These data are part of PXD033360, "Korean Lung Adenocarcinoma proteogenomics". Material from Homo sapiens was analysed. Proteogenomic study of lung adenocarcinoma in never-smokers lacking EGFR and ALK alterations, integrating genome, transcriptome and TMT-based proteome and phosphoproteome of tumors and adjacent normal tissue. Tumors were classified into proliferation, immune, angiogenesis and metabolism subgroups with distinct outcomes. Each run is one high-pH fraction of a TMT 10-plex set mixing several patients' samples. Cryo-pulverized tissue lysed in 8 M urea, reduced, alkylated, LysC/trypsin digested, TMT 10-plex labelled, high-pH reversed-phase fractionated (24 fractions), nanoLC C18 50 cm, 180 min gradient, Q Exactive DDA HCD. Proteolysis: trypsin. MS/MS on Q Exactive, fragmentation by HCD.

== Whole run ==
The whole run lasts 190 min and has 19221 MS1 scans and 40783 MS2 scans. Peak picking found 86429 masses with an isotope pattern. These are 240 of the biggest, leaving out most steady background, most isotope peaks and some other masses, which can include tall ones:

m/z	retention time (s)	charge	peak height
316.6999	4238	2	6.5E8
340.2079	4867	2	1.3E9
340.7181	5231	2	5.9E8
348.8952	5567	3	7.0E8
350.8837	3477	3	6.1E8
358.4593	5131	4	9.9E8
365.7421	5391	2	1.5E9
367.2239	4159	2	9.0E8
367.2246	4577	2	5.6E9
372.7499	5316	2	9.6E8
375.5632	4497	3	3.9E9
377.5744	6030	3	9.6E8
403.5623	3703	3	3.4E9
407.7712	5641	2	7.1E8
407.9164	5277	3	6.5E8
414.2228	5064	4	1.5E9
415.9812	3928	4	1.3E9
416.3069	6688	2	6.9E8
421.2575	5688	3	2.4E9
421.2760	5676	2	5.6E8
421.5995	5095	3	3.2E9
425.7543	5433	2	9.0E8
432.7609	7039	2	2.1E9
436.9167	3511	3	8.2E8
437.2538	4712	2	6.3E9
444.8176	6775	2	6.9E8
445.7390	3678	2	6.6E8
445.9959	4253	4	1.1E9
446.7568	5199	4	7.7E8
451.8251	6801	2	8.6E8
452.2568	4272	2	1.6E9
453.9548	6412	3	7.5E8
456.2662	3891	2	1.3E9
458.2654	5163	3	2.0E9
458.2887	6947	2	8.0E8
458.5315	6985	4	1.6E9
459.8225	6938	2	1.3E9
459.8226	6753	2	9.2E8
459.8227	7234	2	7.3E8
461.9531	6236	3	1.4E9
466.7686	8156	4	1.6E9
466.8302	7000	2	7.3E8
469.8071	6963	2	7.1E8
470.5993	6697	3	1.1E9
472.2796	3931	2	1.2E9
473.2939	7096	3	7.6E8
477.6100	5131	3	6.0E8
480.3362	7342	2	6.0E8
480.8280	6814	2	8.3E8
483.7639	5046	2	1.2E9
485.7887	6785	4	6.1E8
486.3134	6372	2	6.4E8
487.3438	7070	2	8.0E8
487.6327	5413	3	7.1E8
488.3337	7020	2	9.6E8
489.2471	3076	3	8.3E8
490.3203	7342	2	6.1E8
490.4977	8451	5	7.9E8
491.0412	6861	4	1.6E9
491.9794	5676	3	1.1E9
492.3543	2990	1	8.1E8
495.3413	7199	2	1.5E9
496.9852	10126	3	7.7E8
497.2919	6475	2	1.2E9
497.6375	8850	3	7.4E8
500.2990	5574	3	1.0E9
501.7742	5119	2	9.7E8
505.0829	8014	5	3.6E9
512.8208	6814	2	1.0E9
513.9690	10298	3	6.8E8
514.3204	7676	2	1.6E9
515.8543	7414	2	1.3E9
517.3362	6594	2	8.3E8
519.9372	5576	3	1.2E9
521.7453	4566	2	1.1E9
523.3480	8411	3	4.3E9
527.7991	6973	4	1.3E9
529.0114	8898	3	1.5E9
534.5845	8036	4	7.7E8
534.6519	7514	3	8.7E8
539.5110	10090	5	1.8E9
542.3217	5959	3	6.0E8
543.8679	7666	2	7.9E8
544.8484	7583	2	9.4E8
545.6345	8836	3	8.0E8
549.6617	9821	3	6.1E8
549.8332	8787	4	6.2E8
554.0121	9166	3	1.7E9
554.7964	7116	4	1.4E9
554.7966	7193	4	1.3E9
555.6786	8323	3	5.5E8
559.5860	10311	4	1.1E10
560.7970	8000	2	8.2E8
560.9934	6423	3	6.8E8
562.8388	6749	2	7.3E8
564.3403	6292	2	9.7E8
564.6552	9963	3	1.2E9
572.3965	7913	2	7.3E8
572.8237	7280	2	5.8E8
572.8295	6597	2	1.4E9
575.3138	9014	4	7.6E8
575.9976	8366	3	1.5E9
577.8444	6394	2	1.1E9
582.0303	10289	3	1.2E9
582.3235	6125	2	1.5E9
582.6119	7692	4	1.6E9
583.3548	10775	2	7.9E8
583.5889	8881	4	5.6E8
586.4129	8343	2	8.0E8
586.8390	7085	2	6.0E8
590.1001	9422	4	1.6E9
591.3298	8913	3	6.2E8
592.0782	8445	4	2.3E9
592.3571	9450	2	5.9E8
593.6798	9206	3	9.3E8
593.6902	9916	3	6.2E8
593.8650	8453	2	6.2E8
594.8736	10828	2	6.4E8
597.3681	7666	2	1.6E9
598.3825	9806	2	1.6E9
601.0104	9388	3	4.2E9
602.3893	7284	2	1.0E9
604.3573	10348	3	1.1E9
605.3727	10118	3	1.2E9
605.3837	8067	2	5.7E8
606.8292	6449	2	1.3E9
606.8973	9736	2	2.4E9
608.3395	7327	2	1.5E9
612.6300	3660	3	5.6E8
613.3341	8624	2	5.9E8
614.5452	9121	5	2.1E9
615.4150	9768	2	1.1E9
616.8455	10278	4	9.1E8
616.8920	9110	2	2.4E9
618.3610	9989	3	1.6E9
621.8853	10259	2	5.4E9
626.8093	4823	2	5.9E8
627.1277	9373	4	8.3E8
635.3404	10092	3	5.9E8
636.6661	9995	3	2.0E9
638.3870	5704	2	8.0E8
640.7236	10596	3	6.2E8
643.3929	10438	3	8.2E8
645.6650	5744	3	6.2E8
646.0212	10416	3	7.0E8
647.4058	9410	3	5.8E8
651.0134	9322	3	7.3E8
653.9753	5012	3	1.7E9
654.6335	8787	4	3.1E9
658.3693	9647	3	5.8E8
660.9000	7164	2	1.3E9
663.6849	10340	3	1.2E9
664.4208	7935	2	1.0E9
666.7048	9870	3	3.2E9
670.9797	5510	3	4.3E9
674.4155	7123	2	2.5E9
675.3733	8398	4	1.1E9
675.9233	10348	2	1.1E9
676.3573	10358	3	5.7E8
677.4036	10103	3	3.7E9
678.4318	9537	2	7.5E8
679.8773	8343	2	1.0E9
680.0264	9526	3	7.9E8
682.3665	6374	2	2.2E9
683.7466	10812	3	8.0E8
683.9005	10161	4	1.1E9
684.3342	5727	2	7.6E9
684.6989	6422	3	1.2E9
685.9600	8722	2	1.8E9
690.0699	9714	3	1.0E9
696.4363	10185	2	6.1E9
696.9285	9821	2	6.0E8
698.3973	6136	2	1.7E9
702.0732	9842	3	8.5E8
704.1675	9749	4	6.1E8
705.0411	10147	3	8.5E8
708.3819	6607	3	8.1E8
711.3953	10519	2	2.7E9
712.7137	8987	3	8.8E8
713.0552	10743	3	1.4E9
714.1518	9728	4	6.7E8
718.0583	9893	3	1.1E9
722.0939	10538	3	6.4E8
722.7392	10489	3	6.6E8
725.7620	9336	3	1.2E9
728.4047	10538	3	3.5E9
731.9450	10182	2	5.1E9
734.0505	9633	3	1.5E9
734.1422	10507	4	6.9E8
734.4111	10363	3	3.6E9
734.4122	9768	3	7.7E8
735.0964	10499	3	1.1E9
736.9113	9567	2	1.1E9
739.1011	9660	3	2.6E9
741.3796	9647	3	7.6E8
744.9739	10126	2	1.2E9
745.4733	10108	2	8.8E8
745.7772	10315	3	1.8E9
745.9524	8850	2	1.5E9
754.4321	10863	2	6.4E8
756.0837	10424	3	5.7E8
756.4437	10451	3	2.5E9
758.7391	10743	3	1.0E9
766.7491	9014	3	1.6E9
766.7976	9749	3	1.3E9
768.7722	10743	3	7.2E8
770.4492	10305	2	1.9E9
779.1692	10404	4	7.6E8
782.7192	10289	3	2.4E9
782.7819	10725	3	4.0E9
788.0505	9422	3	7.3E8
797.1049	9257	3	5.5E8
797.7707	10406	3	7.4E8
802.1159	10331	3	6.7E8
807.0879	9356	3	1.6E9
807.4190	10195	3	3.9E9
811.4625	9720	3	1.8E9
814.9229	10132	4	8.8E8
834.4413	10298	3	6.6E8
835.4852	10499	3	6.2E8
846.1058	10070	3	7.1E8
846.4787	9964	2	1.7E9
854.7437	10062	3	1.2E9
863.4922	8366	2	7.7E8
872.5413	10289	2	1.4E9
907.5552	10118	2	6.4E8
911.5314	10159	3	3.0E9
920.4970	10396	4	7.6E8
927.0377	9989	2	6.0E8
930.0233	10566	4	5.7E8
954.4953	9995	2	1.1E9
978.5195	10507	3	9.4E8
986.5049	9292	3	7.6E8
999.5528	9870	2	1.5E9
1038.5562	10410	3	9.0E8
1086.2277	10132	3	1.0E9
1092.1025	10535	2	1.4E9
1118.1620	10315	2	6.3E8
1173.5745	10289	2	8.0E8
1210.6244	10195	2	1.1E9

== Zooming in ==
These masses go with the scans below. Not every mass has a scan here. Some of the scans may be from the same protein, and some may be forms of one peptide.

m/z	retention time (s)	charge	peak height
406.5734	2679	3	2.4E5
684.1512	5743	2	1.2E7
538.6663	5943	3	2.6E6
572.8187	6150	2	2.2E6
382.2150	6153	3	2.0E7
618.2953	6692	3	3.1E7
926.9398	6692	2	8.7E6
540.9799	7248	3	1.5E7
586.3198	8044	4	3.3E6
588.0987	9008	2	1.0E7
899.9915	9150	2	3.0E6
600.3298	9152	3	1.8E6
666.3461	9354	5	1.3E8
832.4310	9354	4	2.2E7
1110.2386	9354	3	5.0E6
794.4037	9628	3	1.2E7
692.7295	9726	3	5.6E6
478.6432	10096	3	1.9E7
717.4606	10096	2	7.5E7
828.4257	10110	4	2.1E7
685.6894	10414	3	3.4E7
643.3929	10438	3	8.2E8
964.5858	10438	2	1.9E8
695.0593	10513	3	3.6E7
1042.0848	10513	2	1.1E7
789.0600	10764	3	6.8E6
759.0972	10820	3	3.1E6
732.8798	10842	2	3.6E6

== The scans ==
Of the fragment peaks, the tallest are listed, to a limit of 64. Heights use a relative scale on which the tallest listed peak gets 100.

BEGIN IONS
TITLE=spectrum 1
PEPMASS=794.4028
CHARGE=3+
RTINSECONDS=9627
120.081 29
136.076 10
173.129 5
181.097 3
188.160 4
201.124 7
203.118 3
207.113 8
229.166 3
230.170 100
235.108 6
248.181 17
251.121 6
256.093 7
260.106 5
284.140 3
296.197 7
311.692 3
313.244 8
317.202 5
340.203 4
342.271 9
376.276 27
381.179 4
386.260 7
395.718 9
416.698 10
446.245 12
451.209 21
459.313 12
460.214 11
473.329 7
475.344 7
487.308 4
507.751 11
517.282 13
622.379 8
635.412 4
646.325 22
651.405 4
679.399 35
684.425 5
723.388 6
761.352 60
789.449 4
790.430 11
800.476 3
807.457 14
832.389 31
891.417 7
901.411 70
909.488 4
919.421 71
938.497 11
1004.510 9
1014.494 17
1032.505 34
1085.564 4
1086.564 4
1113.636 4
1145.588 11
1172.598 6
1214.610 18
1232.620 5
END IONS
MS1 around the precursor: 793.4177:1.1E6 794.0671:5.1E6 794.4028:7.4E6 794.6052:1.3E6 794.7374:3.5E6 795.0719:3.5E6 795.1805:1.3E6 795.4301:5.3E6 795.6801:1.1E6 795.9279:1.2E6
ID: [+229.1629]-SEAEDASLLSFM[+15.9949]QGYMK[+229.1629]
How sure: 0.60
Runners-up: [+229.1629]-SEAEDASLLSFMQGYM[+15.9949]K[+229.1629] 0.25
The site of the modification is ambiguous.
Marked peaks for the first candidate: 120.081: immonium F, 136.076: immonium Y, 173.129: internal SL-CO, 201.124: internal SL, 207.113: internal SF-CO, 230.170: intact tag, 235.108: internal SF, 317.202: b1, 376.276: y1, 446.245: b2, 517.282: b3, 646.325: b4, 761.352: b5, 832.389: b6, 901.411: b7-H2O, 919.421: b7, 938.497: y6-CH4SO, 1004.510: a8, 1014.494: b8-H2O, 1032.505: b8, 1085.564: y7-CH4SO, 1086.564: y7-CH4SO isotope, 1145.588: b9, 1172.598: y8-CH4SO, 1214.610: b10-H2O, 1232.620: b10

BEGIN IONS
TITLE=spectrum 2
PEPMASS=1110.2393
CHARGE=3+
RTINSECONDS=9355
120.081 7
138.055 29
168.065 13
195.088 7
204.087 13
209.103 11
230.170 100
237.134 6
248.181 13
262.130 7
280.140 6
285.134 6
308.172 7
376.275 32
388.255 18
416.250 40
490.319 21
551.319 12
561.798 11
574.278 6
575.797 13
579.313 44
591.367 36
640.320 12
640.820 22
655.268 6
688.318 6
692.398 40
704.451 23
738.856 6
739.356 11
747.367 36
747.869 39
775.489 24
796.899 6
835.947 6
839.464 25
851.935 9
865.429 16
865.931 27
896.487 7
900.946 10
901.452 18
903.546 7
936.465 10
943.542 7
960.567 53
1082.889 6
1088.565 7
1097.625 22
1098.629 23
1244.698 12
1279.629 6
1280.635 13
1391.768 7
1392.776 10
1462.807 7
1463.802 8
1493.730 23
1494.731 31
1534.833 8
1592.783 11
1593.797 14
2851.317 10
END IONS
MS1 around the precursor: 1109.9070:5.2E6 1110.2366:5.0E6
ID: [+229.1629]-WYLFGM[+15.9949]GNEVDVHAAFFHGQALTNK[+229.1629] isolated at M+2
How sure: 0.98
Marked peaks: 120.081: immonium F, 195.088: internal HG, 209.103: internal HA, 230.170: intact tag, 237.134: internal VH, 280.140: internal HAA, 285.134: internal FH, 308.172: internal VHA, 376.275: y1, 416.250: b1, 490.319: y2, 551.319: a2, 579.313: b2, 591.367: y3, 692.398: b3, 704.451: y4, 775.489: y5, 835.947: y13++, 839.464: b4, 896.487: b5, 903.546: y6, 943.542: y7-NH3, 960.567: y7, 1097.625: y8, 1098.629: y8 isotope, 1244.698: y9, 1279.629: b9-CH4SO, 1280.635: b9-CH4SO isotope, 1391.768: y10, 1392.776: y10 isotope, 1462.807: y11, 1463.802: y11 isotope, 1493.730: b11-CH4SO, 1494.731: b11-CH4SO isotope

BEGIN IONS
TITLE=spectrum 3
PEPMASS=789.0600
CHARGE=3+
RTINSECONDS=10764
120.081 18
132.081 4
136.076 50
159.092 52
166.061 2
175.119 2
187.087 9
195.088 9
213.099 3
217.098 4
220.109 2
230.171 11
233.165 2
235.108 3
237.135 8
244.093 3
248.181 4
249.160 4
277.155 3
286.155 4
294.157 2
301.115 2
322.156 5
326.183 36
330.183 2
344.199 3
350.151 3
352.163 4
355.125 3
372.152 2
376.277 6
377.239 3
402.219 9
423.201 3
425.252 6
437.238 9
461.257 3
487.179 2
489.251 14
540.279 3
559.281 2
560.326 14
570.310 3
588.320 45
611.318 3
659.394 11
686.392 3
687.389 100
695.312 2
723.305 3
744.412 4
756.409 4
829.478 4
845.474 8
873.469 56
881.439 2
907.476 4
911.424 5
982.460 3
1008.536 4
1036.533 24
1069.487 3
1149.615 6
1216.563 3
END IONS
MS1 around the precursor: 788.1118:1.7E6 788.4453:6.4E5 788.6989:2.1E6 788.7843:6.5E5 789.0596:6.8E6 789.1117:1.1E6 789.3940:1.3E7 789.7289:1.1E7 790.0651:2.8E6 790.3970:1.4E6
ID: [+229.1629]-GDSVVWYLFSAGNEADVHGI
How sure: 0.99
Marked peaks: 120.081: immonium F, 136.076: immonium Y, 159.092: immonium W, 195.088: internal HG, 217.098: internal FS-H2O, 230.171: intact tag, 235.108: internal FS, 237.135: internal VH, 244.093: internal NE, 249.160: internal YL-CO, 277.155: internal YL, 286.155: internal VW, 294.157: internal VHG, 301.115: internal GNE, 322.156: internal WY-CO, 326.183: y3, 350.151: internal WY, 352.163: internal DVH, 372.152: internal AGNE, 402.219: b2, 423.201: internal ADVH, 425.252: y4, 461.257: a3, 489.251: b3, 540.279: y5, 560.326: a4, 570.310: b4-H2O, 588.320: b4, 611.318: y6, 659.394: a5, 687.389: b5, 845.474: a6, 873.469: b6, 911.424: y9, 982.460: y10, 1008.536: a7, 1036.533: b7, 1069.487: y11, 1149.615: b8, 1216.563: y12

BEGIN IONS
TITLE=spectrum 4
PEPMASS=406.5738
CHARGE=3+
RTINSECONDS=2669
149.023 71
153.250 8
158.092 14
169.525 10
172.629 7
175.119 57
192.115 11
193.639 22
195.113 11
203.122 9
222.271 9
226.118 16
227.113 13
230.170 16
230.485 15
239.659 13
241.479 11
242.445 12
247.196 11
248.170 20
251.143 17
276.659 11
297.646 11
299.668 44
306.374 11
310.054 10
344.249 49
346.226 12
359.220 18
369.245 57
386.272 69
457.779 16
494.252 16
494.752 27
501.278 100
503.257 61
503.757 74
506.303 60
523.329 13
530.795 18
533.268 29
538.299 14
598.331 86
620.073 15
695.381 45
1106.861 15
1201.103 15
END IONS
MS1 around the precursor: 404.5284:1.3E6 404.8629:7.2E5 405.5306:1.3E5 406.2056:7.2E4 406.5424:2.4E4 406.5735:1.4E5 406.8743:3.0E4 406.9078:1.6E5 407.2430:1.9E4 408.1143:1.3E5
ID: [+229.1629]-RHPPPQTR
How sure: 0.99
Marked peaks: 158.092: y1-NH3, 175.119: y1, 193.639: b1++, 195.113: internal PP, 226.118: internal PQ, 230.170: intact tag, 251.143: y4++, 299.668: y5++, 359.220: b4++, 386.272: b1, 501.278: y4, 506.303: b2-NH3, 523.329: b2, 598.331: y5, 695.381: y6

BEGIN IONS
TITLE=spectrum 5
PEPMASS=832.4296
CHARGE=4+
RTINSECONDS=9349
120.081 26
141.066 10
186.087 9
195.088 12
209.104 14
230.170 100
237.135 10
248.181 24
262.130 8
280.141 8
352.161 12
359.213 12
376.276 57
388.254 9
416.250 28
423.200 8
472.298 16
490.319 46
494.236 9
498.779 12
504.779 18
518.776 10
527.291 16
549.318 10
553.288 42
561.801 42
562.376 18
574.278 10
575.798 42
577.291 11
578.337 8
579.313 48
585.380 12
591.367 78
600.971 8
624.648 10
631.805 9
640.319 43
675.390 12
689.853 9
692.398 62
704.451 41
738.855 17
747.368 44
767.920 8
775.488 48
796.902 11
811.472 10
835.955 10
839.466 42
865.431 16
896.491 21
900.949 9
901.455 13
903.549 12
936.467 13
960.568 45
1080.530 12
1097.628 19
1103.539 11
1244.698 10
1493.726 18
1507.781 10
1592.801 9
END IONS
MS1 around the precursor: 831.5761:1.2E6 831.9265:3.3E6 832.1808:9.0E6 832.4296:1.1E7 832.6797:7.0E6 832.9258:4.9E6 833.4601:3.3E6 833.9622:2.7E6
ID: [+229.1629]-WYLFGM[+15.9949]GNEVDVHAAFFHGQALTNK[+229.1629]
How sure: 0.99
Marked peaks: 120.081: immonium F, 186.087: internal GQ, 195.088: internal HG, 209.104: internal HA, 230.170: intact tag, 237.135: internal VH, 280.141: internal HAA, 352.161: internal DVH, 376.276: y1, 416.250: b1, 423.200: internal DVHA, 490.319: y2, 549.318: y8++, 579.313: b2, 591.367: y3, 692.398: b3, 704.451: y4, 775.488: y5, 811.472: a4, 835.955: y13++, 839.466: b4, 896.491: b5, 903.549: y6, 960.568: y7, 1097.628: y8, 1244.698: y9, 1493.726: b11-CH4SO, 1592.801: b12-CH4SO

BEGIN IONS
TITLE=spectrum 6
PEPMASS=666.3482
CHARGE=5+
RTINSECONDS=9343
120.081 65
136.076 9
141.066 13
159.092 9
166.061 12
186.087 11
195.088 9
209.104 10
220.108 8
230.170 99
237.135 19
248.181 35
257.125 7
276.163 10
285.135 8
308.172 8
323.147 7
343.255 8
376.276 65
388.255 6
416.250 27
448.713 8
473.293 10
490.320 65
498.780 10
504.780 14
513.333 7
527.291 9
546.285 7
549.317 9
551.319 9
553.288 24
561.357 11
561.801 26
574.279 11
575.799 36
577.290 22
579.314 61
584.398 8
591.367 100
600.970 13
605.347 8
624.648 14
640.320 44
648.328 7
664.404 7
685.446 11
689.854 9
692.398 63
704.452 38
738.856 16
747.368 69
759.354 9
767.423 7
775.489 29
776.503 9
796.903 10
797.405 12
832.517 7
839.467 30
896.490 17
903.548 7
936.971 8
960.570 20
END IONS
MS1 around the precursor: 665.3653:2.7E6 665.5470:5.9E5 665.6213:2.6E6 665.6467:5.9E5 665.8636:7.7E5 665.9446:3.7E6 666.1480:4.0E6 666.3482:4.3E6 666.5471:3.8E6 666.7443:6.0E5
ID: [+229.1629]-WYLFGM[+15.9949]GNEVDVHAAFFHGQALTNK[+229.1629] isolated at M+1
How sure: 0.85
Runners-up: [+229.1629]-WYLFGM[+15.9949]GN[+0.9840]EVDVHAAFFHGQALTNK[+229.1629] 0.05
The extra dalton could be deamidation or an isotope peak.
Marked peaks for the first candidate: 120.081: immonium F, 136.076: immonium Y, 159.092: immonium W, 186.087: internal GQ, 195.088: internal HG, 209.104: internal HA, 230.170: intact tag, 237.135: internal VH, 257.125: internal GQA, 285.135: internal FH, 308.172: internal VHA, 323.147: internal HGQ, 376.276: y1, 416.250: b1, 473.293: y2-NH3, 490.320: y2, 549.317: y8++, 551.319: a2, 579.314: b2, 591.367: y3, 664.404: a3, 692.398: b3, 704.452: y4, 767.423: y12++, 775.489: y5, 839.467: b4, 896.490: b5, 903.548: y6, 960.570: y7

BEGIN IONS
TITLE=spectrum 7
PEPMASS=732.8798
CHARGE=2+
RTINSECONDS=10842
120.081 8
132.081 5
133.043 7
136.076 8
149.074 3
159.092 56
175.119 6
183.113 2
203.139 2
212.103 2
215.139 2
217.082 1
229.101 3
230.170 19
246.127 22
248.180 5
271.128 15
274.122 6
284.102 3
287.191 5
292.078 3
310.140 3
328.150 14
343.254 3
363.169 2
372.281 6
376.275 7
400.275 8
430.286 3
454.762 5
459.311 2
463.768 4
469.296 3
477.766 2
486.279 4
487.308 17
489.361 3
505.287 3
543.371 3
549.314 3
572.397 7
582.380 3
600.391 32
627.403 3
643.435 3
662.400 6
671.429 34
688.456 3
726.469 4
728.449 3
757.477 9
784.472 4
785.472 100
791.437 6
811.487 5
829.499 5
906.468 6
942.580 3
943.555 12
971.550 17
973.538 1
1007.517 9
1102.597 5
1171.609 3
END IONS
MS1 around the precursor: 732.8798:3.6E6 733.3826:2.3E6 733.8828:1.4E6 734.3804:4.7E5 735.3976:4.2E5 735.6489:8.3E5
ID: [+229.1629]-GISLANWMC[+57.0215]LA
How sure: 0.99
Marked peaks: 133.043: immonium C(cam), 159.092: immonium W, 203.139: y2, 230.170: intact tag, 246.127: internal C[+57.0215]L-CO, 274.122: internal C[+57.0215]L, 287.191: b1, 292.078: internal MC[+57.0215], 363.169: y3, 372.281: a2, 400.275: b2, 459.311: a3, 469.296: b3-H2O, 487.308: b3, 572.397: a4, 582.380: b4-H2O, 600.391: b4, 643.435: a5, 671.429: b5, 757.477: a6, 785.472: b6, 943.555: a7, 971.550: b7, 1102.597: b8

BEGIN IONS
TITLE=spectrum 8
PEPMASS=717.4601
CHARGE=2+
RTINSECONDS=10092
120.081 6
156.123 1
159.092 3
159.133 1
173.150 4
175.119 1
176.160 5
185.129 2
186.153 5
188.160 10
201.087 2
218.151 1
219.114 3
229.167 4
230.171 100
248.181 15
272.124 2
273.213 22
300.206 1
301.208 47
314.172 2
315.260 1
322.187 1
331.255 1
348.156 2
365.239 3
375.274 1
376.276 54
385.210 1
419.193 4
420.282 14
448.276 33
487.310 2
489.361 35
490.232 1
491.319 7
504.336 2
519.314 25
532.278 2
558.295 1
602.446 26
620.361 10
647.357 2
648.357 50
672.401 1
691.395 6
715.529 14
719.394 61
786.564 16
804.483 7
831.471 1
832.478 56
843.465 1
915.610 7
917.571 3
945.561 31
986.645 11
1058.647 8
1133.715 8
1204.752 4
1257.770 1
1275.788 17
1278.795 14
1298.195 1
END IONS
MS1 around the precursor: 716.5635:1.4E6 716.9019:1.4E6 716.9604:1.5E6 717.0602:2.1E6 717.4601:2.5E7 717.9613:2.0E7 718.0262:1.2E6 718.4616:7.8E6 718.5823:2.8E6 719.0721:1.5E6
ID: [+229.1629]-AFAEALLLK[+229.1629]
How sure: 0.99
Marked peaks: 120.081: immonium F, 185.129: internal AL, 201.087: internal AE, 219.114: internal FA, 230.171: intact tag, 272.124: internal AEA, 273.213: a1, 301.208: b1, 314.172: internal EAL, 348.156: internal FAE, 376.276: y1, 385.210: internal AEAL, 419.193: internal FAEA, 420.282: a2, 448.276: b2, 489.361: y2, 491.319: a3, 519.314: b3, 602.446: y3, 620.361: a4, 648.357: b4, 691.395: a5, 715.529: y4, 719.394: b5, 786.564: y5, 804.483: a6, 832.478: b6, 915.610: y6, 917.571: a7, 945.561: b7, 986.645: y7, 1058.647: b8, 1133.715: y8

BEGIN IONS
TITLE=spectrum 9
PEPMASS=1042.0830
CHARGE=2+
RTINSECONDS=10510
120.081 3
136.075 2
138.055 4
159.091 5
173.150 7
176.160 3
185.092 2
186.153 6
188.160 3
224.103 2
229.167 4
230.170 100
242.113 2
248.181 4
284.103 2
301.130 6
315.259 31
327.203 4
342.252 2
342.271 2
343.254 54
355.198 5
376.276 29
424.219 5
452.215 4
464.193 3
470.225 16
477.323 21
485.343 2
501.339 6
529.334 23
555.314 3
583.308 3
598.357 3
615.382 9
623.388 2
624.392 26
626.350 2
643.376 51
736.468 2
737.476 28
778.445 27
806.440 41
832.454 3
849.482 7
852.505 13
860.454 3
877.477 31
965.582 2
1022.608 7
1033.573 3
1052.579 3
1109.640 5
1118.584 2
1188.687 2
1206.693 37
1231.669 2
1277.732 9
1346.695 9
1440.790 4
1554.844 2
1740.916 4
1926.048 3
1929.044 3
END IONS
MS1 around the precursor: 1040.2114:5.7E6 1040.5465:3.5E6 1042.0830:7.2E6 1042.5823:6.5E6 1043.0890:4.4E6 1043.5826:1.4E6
ID: [+229.1629]-IWNYAPSGIDIFTK[+229.1629]
How sure: 0.99
Marked peaks: 120.081: immonium F, 136.075: immonium Y, 159.091: immonium W, 185.092: internal PS, 224.103: internal PSG-H2O, 230.170: intact tag, 242.113: internal PSG, 301.130: internal WN, 315.259: a1, 343.254: b1, 355.198: internal PSGI, 376.276: y1, 464.193: internal WNY, 470.225: internal PSGID, 477.323: y2, 501.339: a2, 529.334: b2, 583.308: internal PSGIDI, 615.382: a3, 624.392: y3, 626.350: b3-NH3, 643.376: b3, 737.476: y4, 778.445: a4, 806.440: b4, 849.482: a5, 852.505: y5, 860.454: b5-NH3, 877.477: b5, 965.582: y6, 1022.608: y7, 1033.573: p-NH3++, 1109.640: y8, 1118.584: b8, 1188.687: y9-H2O, 1206.693: y9, 1231.669: b9, 1277.732: y10, 1346.695: b10, 1440.790: y11, 1554.844: y12, 1740.916: y13

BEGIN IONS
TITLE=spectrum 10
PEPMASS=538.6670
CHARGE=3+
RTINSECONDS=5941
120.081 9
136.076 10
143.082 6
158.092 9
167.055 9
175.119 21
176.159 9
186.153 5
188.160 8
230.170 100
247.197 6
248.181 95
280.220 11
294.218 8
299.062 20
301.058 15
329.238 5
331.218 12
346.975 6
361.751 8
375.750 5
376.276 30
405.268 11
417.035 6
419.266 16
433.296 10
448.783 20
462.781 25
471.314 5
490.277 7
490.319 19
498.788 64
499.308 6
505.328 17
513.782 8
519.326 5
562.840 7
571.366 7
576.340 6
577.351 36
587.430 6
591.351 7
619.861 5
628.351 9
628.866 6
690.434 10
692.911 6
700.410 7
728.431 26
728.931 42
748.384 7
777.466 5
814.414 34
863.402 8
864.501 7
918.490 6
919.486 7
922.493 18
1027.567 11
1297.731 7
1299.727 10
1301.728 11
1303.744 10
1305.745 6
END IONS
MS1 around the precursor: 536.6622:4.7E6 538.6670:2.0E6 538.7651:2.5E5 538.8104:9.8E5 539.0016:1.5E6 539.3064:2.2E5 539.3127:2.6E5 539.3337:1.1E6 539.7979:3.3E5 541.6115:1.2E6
ID: [+229.1629]-K[+229.1629]YSSLSGGK[+229.1629]
How sure: 0.99
Marked peaks: 136.076: immonium Y, 230.170: intact tag, 294.218: b1++, 375.750: b2++, 376.276: y1, 419.266: b3++, 433.296: y2, 462.781: b4++, 490.319: y3, 519.326: b5++, 562.840: b6++, 577.351: y4, 587.430: b1, 591.351: b7++, 619.861: b8++, 690.434: y5, 777.466: y6, 864.501: y7, 1027.567: y8

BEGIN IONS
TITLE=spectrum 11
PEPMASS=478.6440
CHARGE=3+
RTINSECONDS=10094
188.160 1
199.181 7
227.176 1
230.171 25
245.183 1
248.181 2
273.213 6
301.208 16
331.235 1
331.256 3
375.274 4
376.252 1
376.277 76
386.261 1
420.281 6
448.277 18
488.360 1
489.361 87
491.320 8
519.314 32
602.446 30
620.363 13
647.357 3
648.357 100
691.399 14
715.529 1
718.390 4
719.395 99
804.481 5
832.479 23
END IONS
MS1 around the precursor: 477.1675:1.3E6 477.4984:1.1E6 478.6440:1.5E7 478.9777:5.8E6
Same neutral mass as scan 8, in a different charge state and at about the same time. Recurring here: that scan's b3, b4, b5, b6, y1, y2, y3 and y4.
ID: [+229.1629]-AFAEALLLK[+229.1629]
How sure: 0.99
Marked peaks: 199.181: internal LL-CO, 227.176: internal LL, 230.171: intact tag, 245.183: y2++, 273.213: a1, 301.208: b1, 376.277: y1, 420.281: a2, 448.277: b2, 489.361: y2, 491.320: a3, 519.314: b3, 602.446: y3, 620.363: a4, 648.357: b4, 691.399: a5, 715.529: y4, 719.395: b5, 804.481: a6, 832.479: b6

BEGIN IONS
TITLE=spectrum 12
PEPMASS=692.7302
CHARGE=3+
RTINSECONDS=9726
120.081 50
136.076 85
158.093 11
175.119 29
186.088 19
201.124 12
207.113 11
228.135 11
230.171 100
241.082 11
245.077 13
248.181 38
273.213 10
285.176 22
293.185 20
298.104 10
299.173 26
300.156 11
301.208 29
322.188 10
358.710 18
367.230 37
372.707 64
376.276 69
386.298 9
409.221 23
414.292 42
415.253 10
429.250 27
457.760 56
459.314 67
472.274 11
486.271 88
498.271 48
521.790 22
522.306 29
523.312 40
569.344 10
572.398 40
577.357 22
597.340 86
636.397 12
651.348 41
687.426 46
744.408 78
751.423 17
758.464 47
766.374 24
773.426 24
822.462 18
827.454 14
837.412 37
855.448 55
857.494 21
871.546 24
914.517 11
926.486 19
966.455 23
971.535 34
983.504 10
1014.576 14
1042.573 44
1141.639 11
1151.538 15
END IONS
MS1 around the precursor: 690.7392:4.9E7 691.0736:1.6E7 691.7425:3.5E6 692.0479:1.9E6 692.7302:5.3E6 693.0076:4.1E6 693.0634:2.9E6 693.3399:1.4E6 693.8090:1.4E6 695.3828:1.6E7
ID: [+229.1629]-HMVFLGGAVLADIM[+15.9949]K[+229.1629]
How sure: 0.99
Marked peaks: 120.081: immonium F, 186.088: internal GGA, 228.135: internal LGG, 230.171: intact tag, 299.173: b3++, 300.156: internal LAD, 367.230: b1, 372.707: b4++, 376.276: y1, 429.250: b5++, 457.760: b6++, 459.314: y2-CH4SO, 486.271: b7++, 498.271: b2, 521.790: b8++, 523.312: y2, 569.344: a3, 572.398: y3-CH4SO, 597.340: b3, 636.397: y3, 687.426: y4-CH4SO, 744.408: b4, 751.423: y4, 758.464: y5-CH4SO, 822.462: y5, 857.494: b5, 871.546: y6-CH4SO, 914.517: b6, 971.535: b7, 1014.576: a8, 1042.573: b8, 1141.639: b9

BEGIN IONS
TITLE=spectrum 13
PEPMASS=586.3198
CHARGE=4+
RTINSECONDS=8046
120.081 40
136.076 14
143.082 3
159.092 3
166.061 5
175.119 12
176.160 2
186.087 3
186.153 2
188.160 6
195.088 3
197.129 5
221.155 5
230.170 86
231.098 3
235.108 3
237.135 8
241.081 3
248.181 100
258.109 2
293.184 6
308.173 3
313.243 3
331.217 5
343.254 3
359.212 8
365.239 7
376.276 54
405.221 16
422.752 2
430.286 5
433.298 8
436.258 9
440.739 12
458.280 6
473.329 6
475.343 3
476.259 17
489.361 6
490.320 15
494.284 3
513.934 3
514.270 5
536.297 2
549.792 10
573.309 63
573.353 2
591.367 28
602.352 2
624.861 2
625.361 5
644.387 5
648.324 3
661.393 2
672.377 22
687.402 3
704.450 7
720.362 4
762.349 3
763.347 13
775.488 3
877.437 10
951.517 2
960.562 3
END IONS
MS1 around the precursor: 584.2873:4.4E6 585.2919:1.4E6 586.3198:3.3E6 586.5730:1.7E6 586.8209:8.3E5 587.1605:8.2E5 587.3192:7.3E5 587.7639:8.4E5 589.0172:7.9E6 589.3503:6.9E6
Against scan 5, this peptide measures about 984.44 Da lighter. Shared peaks include scan 5's y1, y2, y3, y4, y5 and y7.
ID: [+229.1629]-EVDVHAAFFHGQALTNK[+229.1629]
How sure: 0.99
Marked peaks: 120.081: immonium F, 143.082: internal AA, 186.087: internal GQ, 195.088: internal HG, 230.170: intact tag, 237.135: internal VH, 308.173: internal VHA, 331.217: a1, 359.212: b1, 376.276: y1, 405.221: b5++, 430.286: a2, 440.739: b6++, 458.280: b2, 476.259: b7++, 490.320: y2, 549.792: b8++, 573.309: b3, 573.353: y3-H2O, 591.367: y3, 672.377: b4, 704.450: y4, 720.362: b11++, 775.488: y5, 951.517: b7, 960.562: y7

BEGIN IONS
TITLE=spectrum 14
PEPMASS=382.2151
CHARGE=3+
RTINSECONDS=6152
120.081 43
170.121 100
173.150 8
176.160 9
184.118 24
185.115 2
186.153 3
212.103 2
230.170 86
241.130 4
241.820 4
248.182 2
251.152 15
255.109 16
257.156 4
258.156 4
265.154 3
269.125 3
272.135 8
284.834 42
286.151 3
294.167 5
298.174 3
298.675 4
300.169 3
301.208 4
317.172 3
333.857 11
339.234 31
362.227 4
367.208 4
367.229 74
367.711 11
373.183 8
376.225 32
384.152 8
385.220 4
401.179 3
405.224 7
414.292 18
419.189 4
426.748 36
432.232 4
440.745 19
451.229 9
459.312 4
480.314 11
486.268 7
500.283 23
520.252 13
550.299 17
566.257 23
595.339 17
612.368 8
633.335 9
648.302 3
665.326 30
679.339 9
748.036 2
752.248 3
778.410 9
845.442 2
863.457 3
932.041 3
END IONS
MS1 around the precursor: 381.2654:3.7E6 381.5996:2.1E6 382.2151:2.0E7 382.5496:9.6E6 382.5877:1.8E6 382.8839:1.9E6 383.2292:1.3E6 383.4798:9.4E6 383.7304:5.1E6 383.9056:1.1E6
ID: [+229.1629]-HIDREFV
How sure: 0.95
Marked peaks: 120.081: immonium F, 184.118: b1++, 230.170: intact tag, 265.154: y2, 298.174: b3++, 339.234: a1, 367.229: b1, 367.711: b4-NH3++, 376.225: b4++, 385.220: internal IDR, 401.179: internal DRE, 432.232: b5-NH3++, 440.745: b5++, 480.314: b2, 550.299: y4, 595.339: b3, 648.302: y5-NH3, 665.326: y5, 778.410: y6, 863.457: b5-NH3

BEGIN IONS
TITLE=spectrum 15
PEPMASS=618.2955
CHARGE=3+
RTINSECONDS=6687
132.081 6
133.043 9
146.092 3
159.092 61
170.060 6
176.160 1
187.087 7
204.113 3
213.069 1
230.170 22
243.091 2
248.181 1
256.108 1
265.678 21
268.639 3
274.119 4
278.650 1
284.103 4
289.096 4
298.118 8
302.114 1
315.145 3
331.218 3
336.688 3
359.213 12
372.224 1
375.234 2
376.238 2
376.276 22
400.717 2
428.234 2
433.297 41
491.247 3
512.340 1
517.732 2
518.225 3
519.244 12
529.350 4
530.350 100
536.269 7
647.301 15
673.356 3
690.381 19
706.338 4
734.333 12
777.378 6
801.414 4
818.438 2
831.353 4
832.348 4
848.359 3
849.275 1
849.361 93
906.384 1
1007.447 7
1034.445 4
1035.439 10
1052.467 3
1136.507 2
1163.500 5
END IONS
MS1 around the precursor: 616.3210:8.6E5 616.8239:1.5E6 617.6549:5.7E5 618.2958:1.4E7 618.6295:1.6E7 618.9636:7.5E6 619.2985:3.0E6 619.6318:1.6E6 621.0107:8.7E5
ID: [+229.1629]-EC[+57.0215]QSDWQC[+57.0215]PGK[+229.1629]
How sure: 0.99
Marked peaks: 133.043: immonium C(cam), 159.092: immonium W, 230.170: intact tag, 265.678: y3++, 274.119: internal DW-CO, 289.096: internal C[+57.0215]Q, 302.114: internal DW, 315.145: internal WQ, 331.218: a1, 359.213: b1, 376.276: y1, 433.297: y2, 491.247: a2, 512.340: y3-H2O, 519.244: b2, 530.350: y3, 647.301: b3, 673.356: y4-NH3, 690.381: y4, 706.338: a4, 734.333: b4, 801.414: y5-NH3, 818.438: y5, 831.353: b5-H2O, 849.361: b5, 1007.447: a6, 1035.439: b6, 1163.500: b7

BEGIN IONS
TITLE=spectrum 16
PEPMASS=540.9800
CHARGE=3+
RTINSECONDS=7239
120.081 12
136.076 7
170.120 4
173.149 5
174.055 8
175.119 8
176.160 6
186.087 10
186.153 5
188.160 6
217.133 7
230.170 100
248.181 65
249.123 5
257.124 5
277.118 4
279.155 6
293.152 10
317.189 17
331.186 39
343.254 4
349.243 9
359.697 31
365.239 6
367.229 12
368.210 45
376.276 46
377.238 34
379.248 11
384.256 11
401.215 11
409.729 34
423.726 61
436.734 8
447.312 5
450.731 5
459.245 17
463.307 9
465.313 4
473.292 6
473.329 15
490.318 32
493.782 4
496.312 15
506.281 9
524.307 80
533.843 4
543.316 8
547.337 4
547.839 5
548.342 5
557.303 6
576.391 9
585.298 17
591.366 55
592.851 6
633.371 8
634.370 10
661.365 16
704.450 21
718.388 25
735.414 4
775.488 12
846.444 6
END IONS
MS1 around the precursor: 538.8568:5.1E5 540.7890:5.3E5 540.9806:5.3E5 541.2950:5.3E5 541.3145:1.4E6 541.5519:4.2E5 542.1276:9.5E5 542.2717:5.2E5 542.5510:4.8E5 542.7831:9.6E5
Compared with scan 13, the neutral mass is about 721.33 Da lighter. Shared peaks include scan 13's y1, y2, y3, y4 and y5. Moved by the same mass, divided by the ion's charge: that scan's b11++ to 359.697 (b4++ here).
ID: [+229.1629]-FFHGQALTNK[+229.1629]
How sure: 0.99
Marked peaks: 120.081: immonium F, 186.087: internal GQ, 230.170: intact tag, 257.124: internal GQA, 331.186: b3++, 349.243: a1, 359.697: b4++, 376.276: y1, 377.238: b1, 423.726: b5++, 450.731: b6-NH3++, 459.245: b6++, 473.292: y2-NH3, 490.318: y2, 496.312: a2, 524.307: b2, 557.303: b8-H2O++, 591.366: y3, 633.371: a3, 661.365: b3, 704.450: y4, 718.388: b4, 775.488: y5, 846.444: b5

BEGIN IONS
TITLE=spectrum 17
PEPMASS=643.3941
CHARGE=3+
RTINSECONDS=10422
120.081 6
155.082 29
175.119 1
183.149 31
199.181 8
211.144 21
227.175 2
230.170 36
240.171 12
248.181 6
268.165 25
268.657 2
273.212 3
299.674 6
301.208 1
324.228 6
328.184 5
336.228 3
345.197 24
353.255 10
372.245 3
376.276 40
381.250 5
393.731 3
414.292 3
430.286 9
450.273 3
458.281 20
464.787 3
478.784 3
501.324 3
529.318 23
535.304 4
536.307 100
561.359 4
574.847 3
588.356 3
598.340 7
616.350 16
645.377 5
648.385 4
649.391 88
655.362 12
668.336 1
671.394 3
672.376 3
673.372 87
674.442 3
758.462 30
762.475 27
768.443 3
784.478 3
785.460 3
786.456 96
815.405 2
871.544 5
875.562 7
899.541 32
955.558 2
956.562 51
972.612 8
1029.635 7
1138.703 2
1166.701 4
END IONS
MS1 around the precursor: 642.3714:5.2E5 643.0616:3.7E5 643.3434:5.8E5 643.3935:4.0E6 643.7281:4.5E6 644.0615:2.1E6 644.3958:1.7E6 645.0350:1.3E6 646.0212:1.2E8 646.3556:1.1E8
ID: [+229.1629]-DIASGLIGPLIIC[+57.0215]K[+229.1629]
How sure: 0.99
Marked peaks: 155.082: internal GP, 183.149: internal PL-CO, 199.181: internal LI-CO, 211.144: internal PL, 227.175: internal LI, 230.170: intact tag, 268.165: internal IGP, 268.657: y2++, 324.228: internal PLI, 345.197: b1, 376.276: y1, 381.250: internal LIGP, 430.286: a2, 458.281: b2, 501.324: a3, 529.318: b3, 536.307: y2, 588.356: a4, 598.340: b4-H2O, 616.350: b4, 645.377: a5, 649.391: y3, 655.362: b5-H2O, 673.372: b5, 758.462: a6, 762.475: y4, 768.443: b6-H2O, 786.456: b6, 871.544: a7, 875.562: y5, 899.541: b7, 956.562: b8, 972.612: y6, 1029.635: y7, 1138.703: a10, 1166.701: b10

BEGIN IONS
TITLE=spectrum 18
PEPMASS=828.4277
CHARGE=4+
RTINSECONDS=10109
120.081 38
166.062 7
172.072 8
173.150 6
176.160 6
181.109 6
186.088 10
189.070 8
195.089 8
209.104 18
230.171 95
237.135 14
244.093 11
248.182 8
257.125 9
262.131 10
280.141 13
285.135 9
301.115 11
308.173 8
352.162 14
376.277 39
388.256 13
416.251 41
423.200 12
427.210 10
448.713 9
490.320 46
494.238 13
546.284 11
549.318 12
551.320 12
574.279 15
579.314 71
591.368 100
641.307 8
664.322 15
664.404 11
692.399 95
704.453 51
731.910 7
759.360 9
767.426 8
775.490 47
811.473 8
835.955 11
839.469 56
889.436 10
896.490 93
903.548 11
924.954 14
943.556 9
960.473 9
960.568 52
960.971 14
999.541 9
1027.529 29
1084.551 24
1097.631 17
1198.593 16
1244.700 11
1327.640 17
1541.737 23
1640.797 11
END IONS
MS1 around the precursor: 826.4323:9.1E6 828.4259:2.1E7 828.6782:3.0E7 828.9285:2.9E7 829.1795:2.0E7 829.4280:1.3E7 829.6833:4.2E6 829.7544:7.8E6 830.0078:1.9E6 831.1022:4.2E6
Against scan 5, this peptide measures about 16.01 Da lighter. Recurring here: that scan's y4, y5, y6, y7, y8, y8++, y9 and y13++.
ID: [+229.1629]-WYLFGMGNEVDVHAAFFHGQALTNK[+229.1629]
How sure: 0.99
Marked peaks: 120.081: immonium F, 172.072: internal GN, 181.109: internal HA-CO, 186.088: internal GQ, 189.070: internal GM, 195.089: internal HG, 209.104: internal HA, 230.171: intact tag, 237.135: internal VH, 244.093: internal NE, 257.125: internal GQA, 280.141: internal HAA, 285.135: internal FH, 301.115: internal GNE, 308.173: internal VHA, 352.162: internal DVH, 376.277: y1, 388.256: a1, 416.251: b1, 423.200: internal DVHA, 427.210: internal HAAF, 490.320: y2, 549.318: y8++, 551.320: a2, 579.314: b2, 591.368: y3, 664.404: a3, 692.399: b3, 704.453: y4, 731.910: y11++, 767.426: y12++, 775.490: y5, 811.473: a4, 835.955: y13++, 839.469: b4, 889.436: b13++, 896.490: b5, 903.548: y6, 924.954: b14++, 960.473: b15++, 960.568: y7, 960.971: b15++ isotope, 999.541: a6, 1027.529: b6, 1084.551: b7, 1097.631: y8, 1198.593: b8, 1244.700: y9, 1327.640: b9, 1541.737: b11, 1640.797: b12

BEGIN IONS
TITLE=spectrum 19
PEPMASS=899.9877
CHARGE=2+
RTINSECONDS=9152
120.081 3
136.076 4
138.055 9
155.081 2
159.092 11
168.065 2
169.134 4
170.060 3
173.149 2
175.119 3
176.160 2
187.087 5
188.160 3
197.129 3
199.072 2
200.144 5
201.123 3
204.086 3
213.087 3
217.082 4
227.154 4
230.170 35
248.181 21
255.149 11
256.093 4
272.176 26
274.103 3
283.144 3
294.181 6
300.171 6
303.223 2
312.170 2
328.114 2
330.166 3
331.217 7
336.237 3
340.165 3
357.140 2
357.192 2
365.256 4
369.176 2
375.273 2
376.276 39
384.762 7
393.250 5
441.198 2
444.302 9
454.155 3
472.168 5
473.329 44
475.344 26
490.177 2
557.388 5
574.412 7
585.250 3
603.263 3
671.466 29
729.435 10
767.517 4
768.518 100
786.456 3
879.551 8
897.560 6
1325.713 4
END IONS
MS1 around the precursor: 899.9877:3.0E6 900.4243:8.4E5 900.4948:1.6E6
ID: WIGSETDLEPPVVK[+229.1629]
How sure: 0.90
Marked peaks: 159.092: immonium W, 169.134: internal PV-CO, 197.129: internal PV, 199.072: internal SE-H2O, 217.082: internal SE, 230.170: intact tag, 256.093: internal GSE-H2O, 272.176: a2, 274.103: internal GSE, 294.181: internal PPV, 300.171: b2, 330.166: internal TDL, 357.192: b3, 376.276: y1, 393.250: internal PPVV, 475.344: y2, 557.388: y3-NH3, 574.412: y3, 671.466: y4, 768.518: y5, 879.551: y6-H2O, 897.560: y6

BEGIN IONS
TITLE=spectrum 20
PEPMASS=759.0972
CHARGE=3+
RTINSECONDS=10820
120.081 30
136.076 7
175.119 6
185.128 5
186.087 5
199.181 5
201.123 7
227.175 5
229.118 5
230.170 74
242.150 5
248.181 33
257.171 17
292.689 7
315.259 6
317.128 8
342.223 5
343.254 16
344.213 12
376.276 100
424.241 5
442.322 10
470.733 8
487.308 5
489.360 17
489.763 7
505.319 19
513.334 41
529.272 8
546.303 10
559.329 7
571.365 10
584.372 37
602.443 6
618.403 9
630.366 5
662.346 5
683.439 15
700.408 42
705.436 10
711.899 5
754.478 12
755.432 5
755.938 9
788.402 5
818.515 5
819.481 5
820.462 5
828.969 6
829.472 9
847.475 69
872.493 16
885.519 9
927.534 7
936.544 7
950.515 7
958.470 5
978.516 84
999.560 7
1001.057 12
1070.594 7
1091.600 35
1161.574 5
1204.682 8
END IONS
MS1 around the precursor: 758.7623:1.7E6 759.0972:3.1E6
ID: [+229.1629]-LVEEFMLLANMAVAHK[+229.1629] isolated at M+1
How sure: 0.99
Marked peaks: 120.081: immonium F, 185.128: internal LA, 186.087: internal AN, 199.181: internal LL-CO, 201.123: internal VE-CO, 227.175: internal LL, 229.118: internal VE, 230.170: intact tag, 242.150: internal AVA, 257.171: y2++, 292.689: y3++, 315.259: a1, 317.128: internal ANM, 342.223: y4++, 343.254: b1, 376.276: y1, 442.322: b2, 513.334: y2, 571.365: b3, 584.372: y3, 683.439: y4, 700.408: b4, 754.478: y5, 819.481: a5, 829.472: b5-H2O, 847.475: b5, 885.519: y6, 950.515: a6, 978.516: b6, 999.560: y7, 1070.594: y8, 1091.600: b7, 1204.682: b8

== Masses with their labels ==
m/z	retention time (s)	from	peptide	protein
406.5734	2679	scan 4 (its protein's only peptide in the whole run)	[+229.1629]-RHPPPQTR	DIS3L2 (rests on one peptide)
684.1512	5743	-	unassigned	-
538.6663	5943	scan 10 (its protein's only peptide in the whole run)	[+229.1629]-K[+229.1629]YSSLSGGK[+229.1629]	PHLDB2 (rests on one peptide)
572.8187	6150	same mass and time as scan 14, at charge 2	[+229.1629]-HIDREFV	CP
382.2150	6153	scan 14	[+229.1629]-HIDREFV	CP
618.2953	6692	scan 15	[+229.1629]-EC[+57.0215]QSDWQC[+57.0215]PGK[+229.1629]	SLPI
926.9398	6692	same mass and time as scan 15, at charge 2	[+229.1629]-EC[+57.0215]QSDWQC[+57.0215]PGK[+229.1629]	SLPI
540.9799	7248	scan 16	[+229.1629]-FFHGQALTNK[+229.1629]	CP
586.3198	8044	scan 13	[+229.1629]-EVDVHAAFFHGQALTNK[+229.1629]	CP
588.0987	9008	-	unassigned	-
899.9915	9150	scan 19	WIGSETDLEPPVVK[+229.1629]	PPP1R12A
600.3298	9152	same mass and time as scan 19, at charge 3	WIGSETDLEPPVVK[+229.1629]	PPP1R12A
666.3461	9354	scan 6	[+229.1629]-WYLFGM[+15.9949]GNEVDVHAAFFHGQALTNK[+229.1629] isolated at M+1	CP
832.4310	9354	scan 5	[+229.1629]-WYLFGM[+15.9949]GNEVDVHAAFFHGQALTNK[+229.1629]	CP
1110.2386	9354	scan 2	[+229.1629]-WYLFGM[+15.9949]GNEVDVHAAFFHGQALTNK[+229.1629] isolated at M+2	CP
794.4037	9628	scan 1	[+229.1629]-SEAEDASLLSFM[+15.9949]QGYMK[+229.1629] (site uncertain)	APOC3
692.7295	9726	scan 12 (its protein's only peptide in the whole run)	[+229.1629]-HMVFLGGAVLADIM[+15.9949]K[+229.1629]	ACTR2 (rests on one peptide)
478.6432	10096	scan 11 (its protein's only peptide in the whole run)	[+229.1629]-AFAEALLLK[+229.1629]	HPGD (rests on one peptide)
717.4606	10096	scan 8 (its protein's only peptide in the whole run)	[+229.1629]-AFAEALLLK[+229.1629]	HPGD (rests on one peptide)
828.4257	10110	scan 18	[+229.1629]-WYLFGMGNEVDVHAAFFHGQALTNK[+229.1629]	CP
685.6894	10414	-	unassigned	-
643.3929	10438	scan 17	[+229.1629]-DIASGLIGPLIIC[+57.0215]K[+229.1629]	CP
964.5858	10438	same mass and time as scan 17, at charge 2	[+229.1629]-DIASGLIGPLIIC[+57.0215]K[+229.1629]	CP
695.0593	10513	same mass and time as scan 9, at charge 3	[+229.1629]-IWNYAPSGIDIFTK[+229.1629]	CP
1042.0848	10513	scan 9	[+229.1629]-IWNYAPSGIDIFTK[+229.1629]	CP
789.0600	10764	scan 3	[+229.1629]-GDSVVWYLFSAGNEADVHGI	CP
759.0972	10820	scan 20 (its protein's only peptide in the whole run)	[+229.1629]-LVEEFMLLANMAVAHK[+229.1629] isolated at M+1	DIS3L2 (rests on one peptide)
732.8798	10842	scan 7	[+229.1629]-GISLANWMC[+57.0215]LA	LYZ

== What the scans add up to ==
- Scans 2, 3, 5, 6, 9, 13, 14, 16, 17 and 18: 7 peptides of Ceruloplasmin (CP, P00450). These scans cover residues 188-201, 212-218, 283-307, 382-395 and 639-658 of its 1065 residues.
- Scans 4 and 20: 2 peptides of DIS3-like exonuclease 2 (DIS3L2, Q8IYB7). These scans cover residues 581-596 and 609-616 of its 885 residues.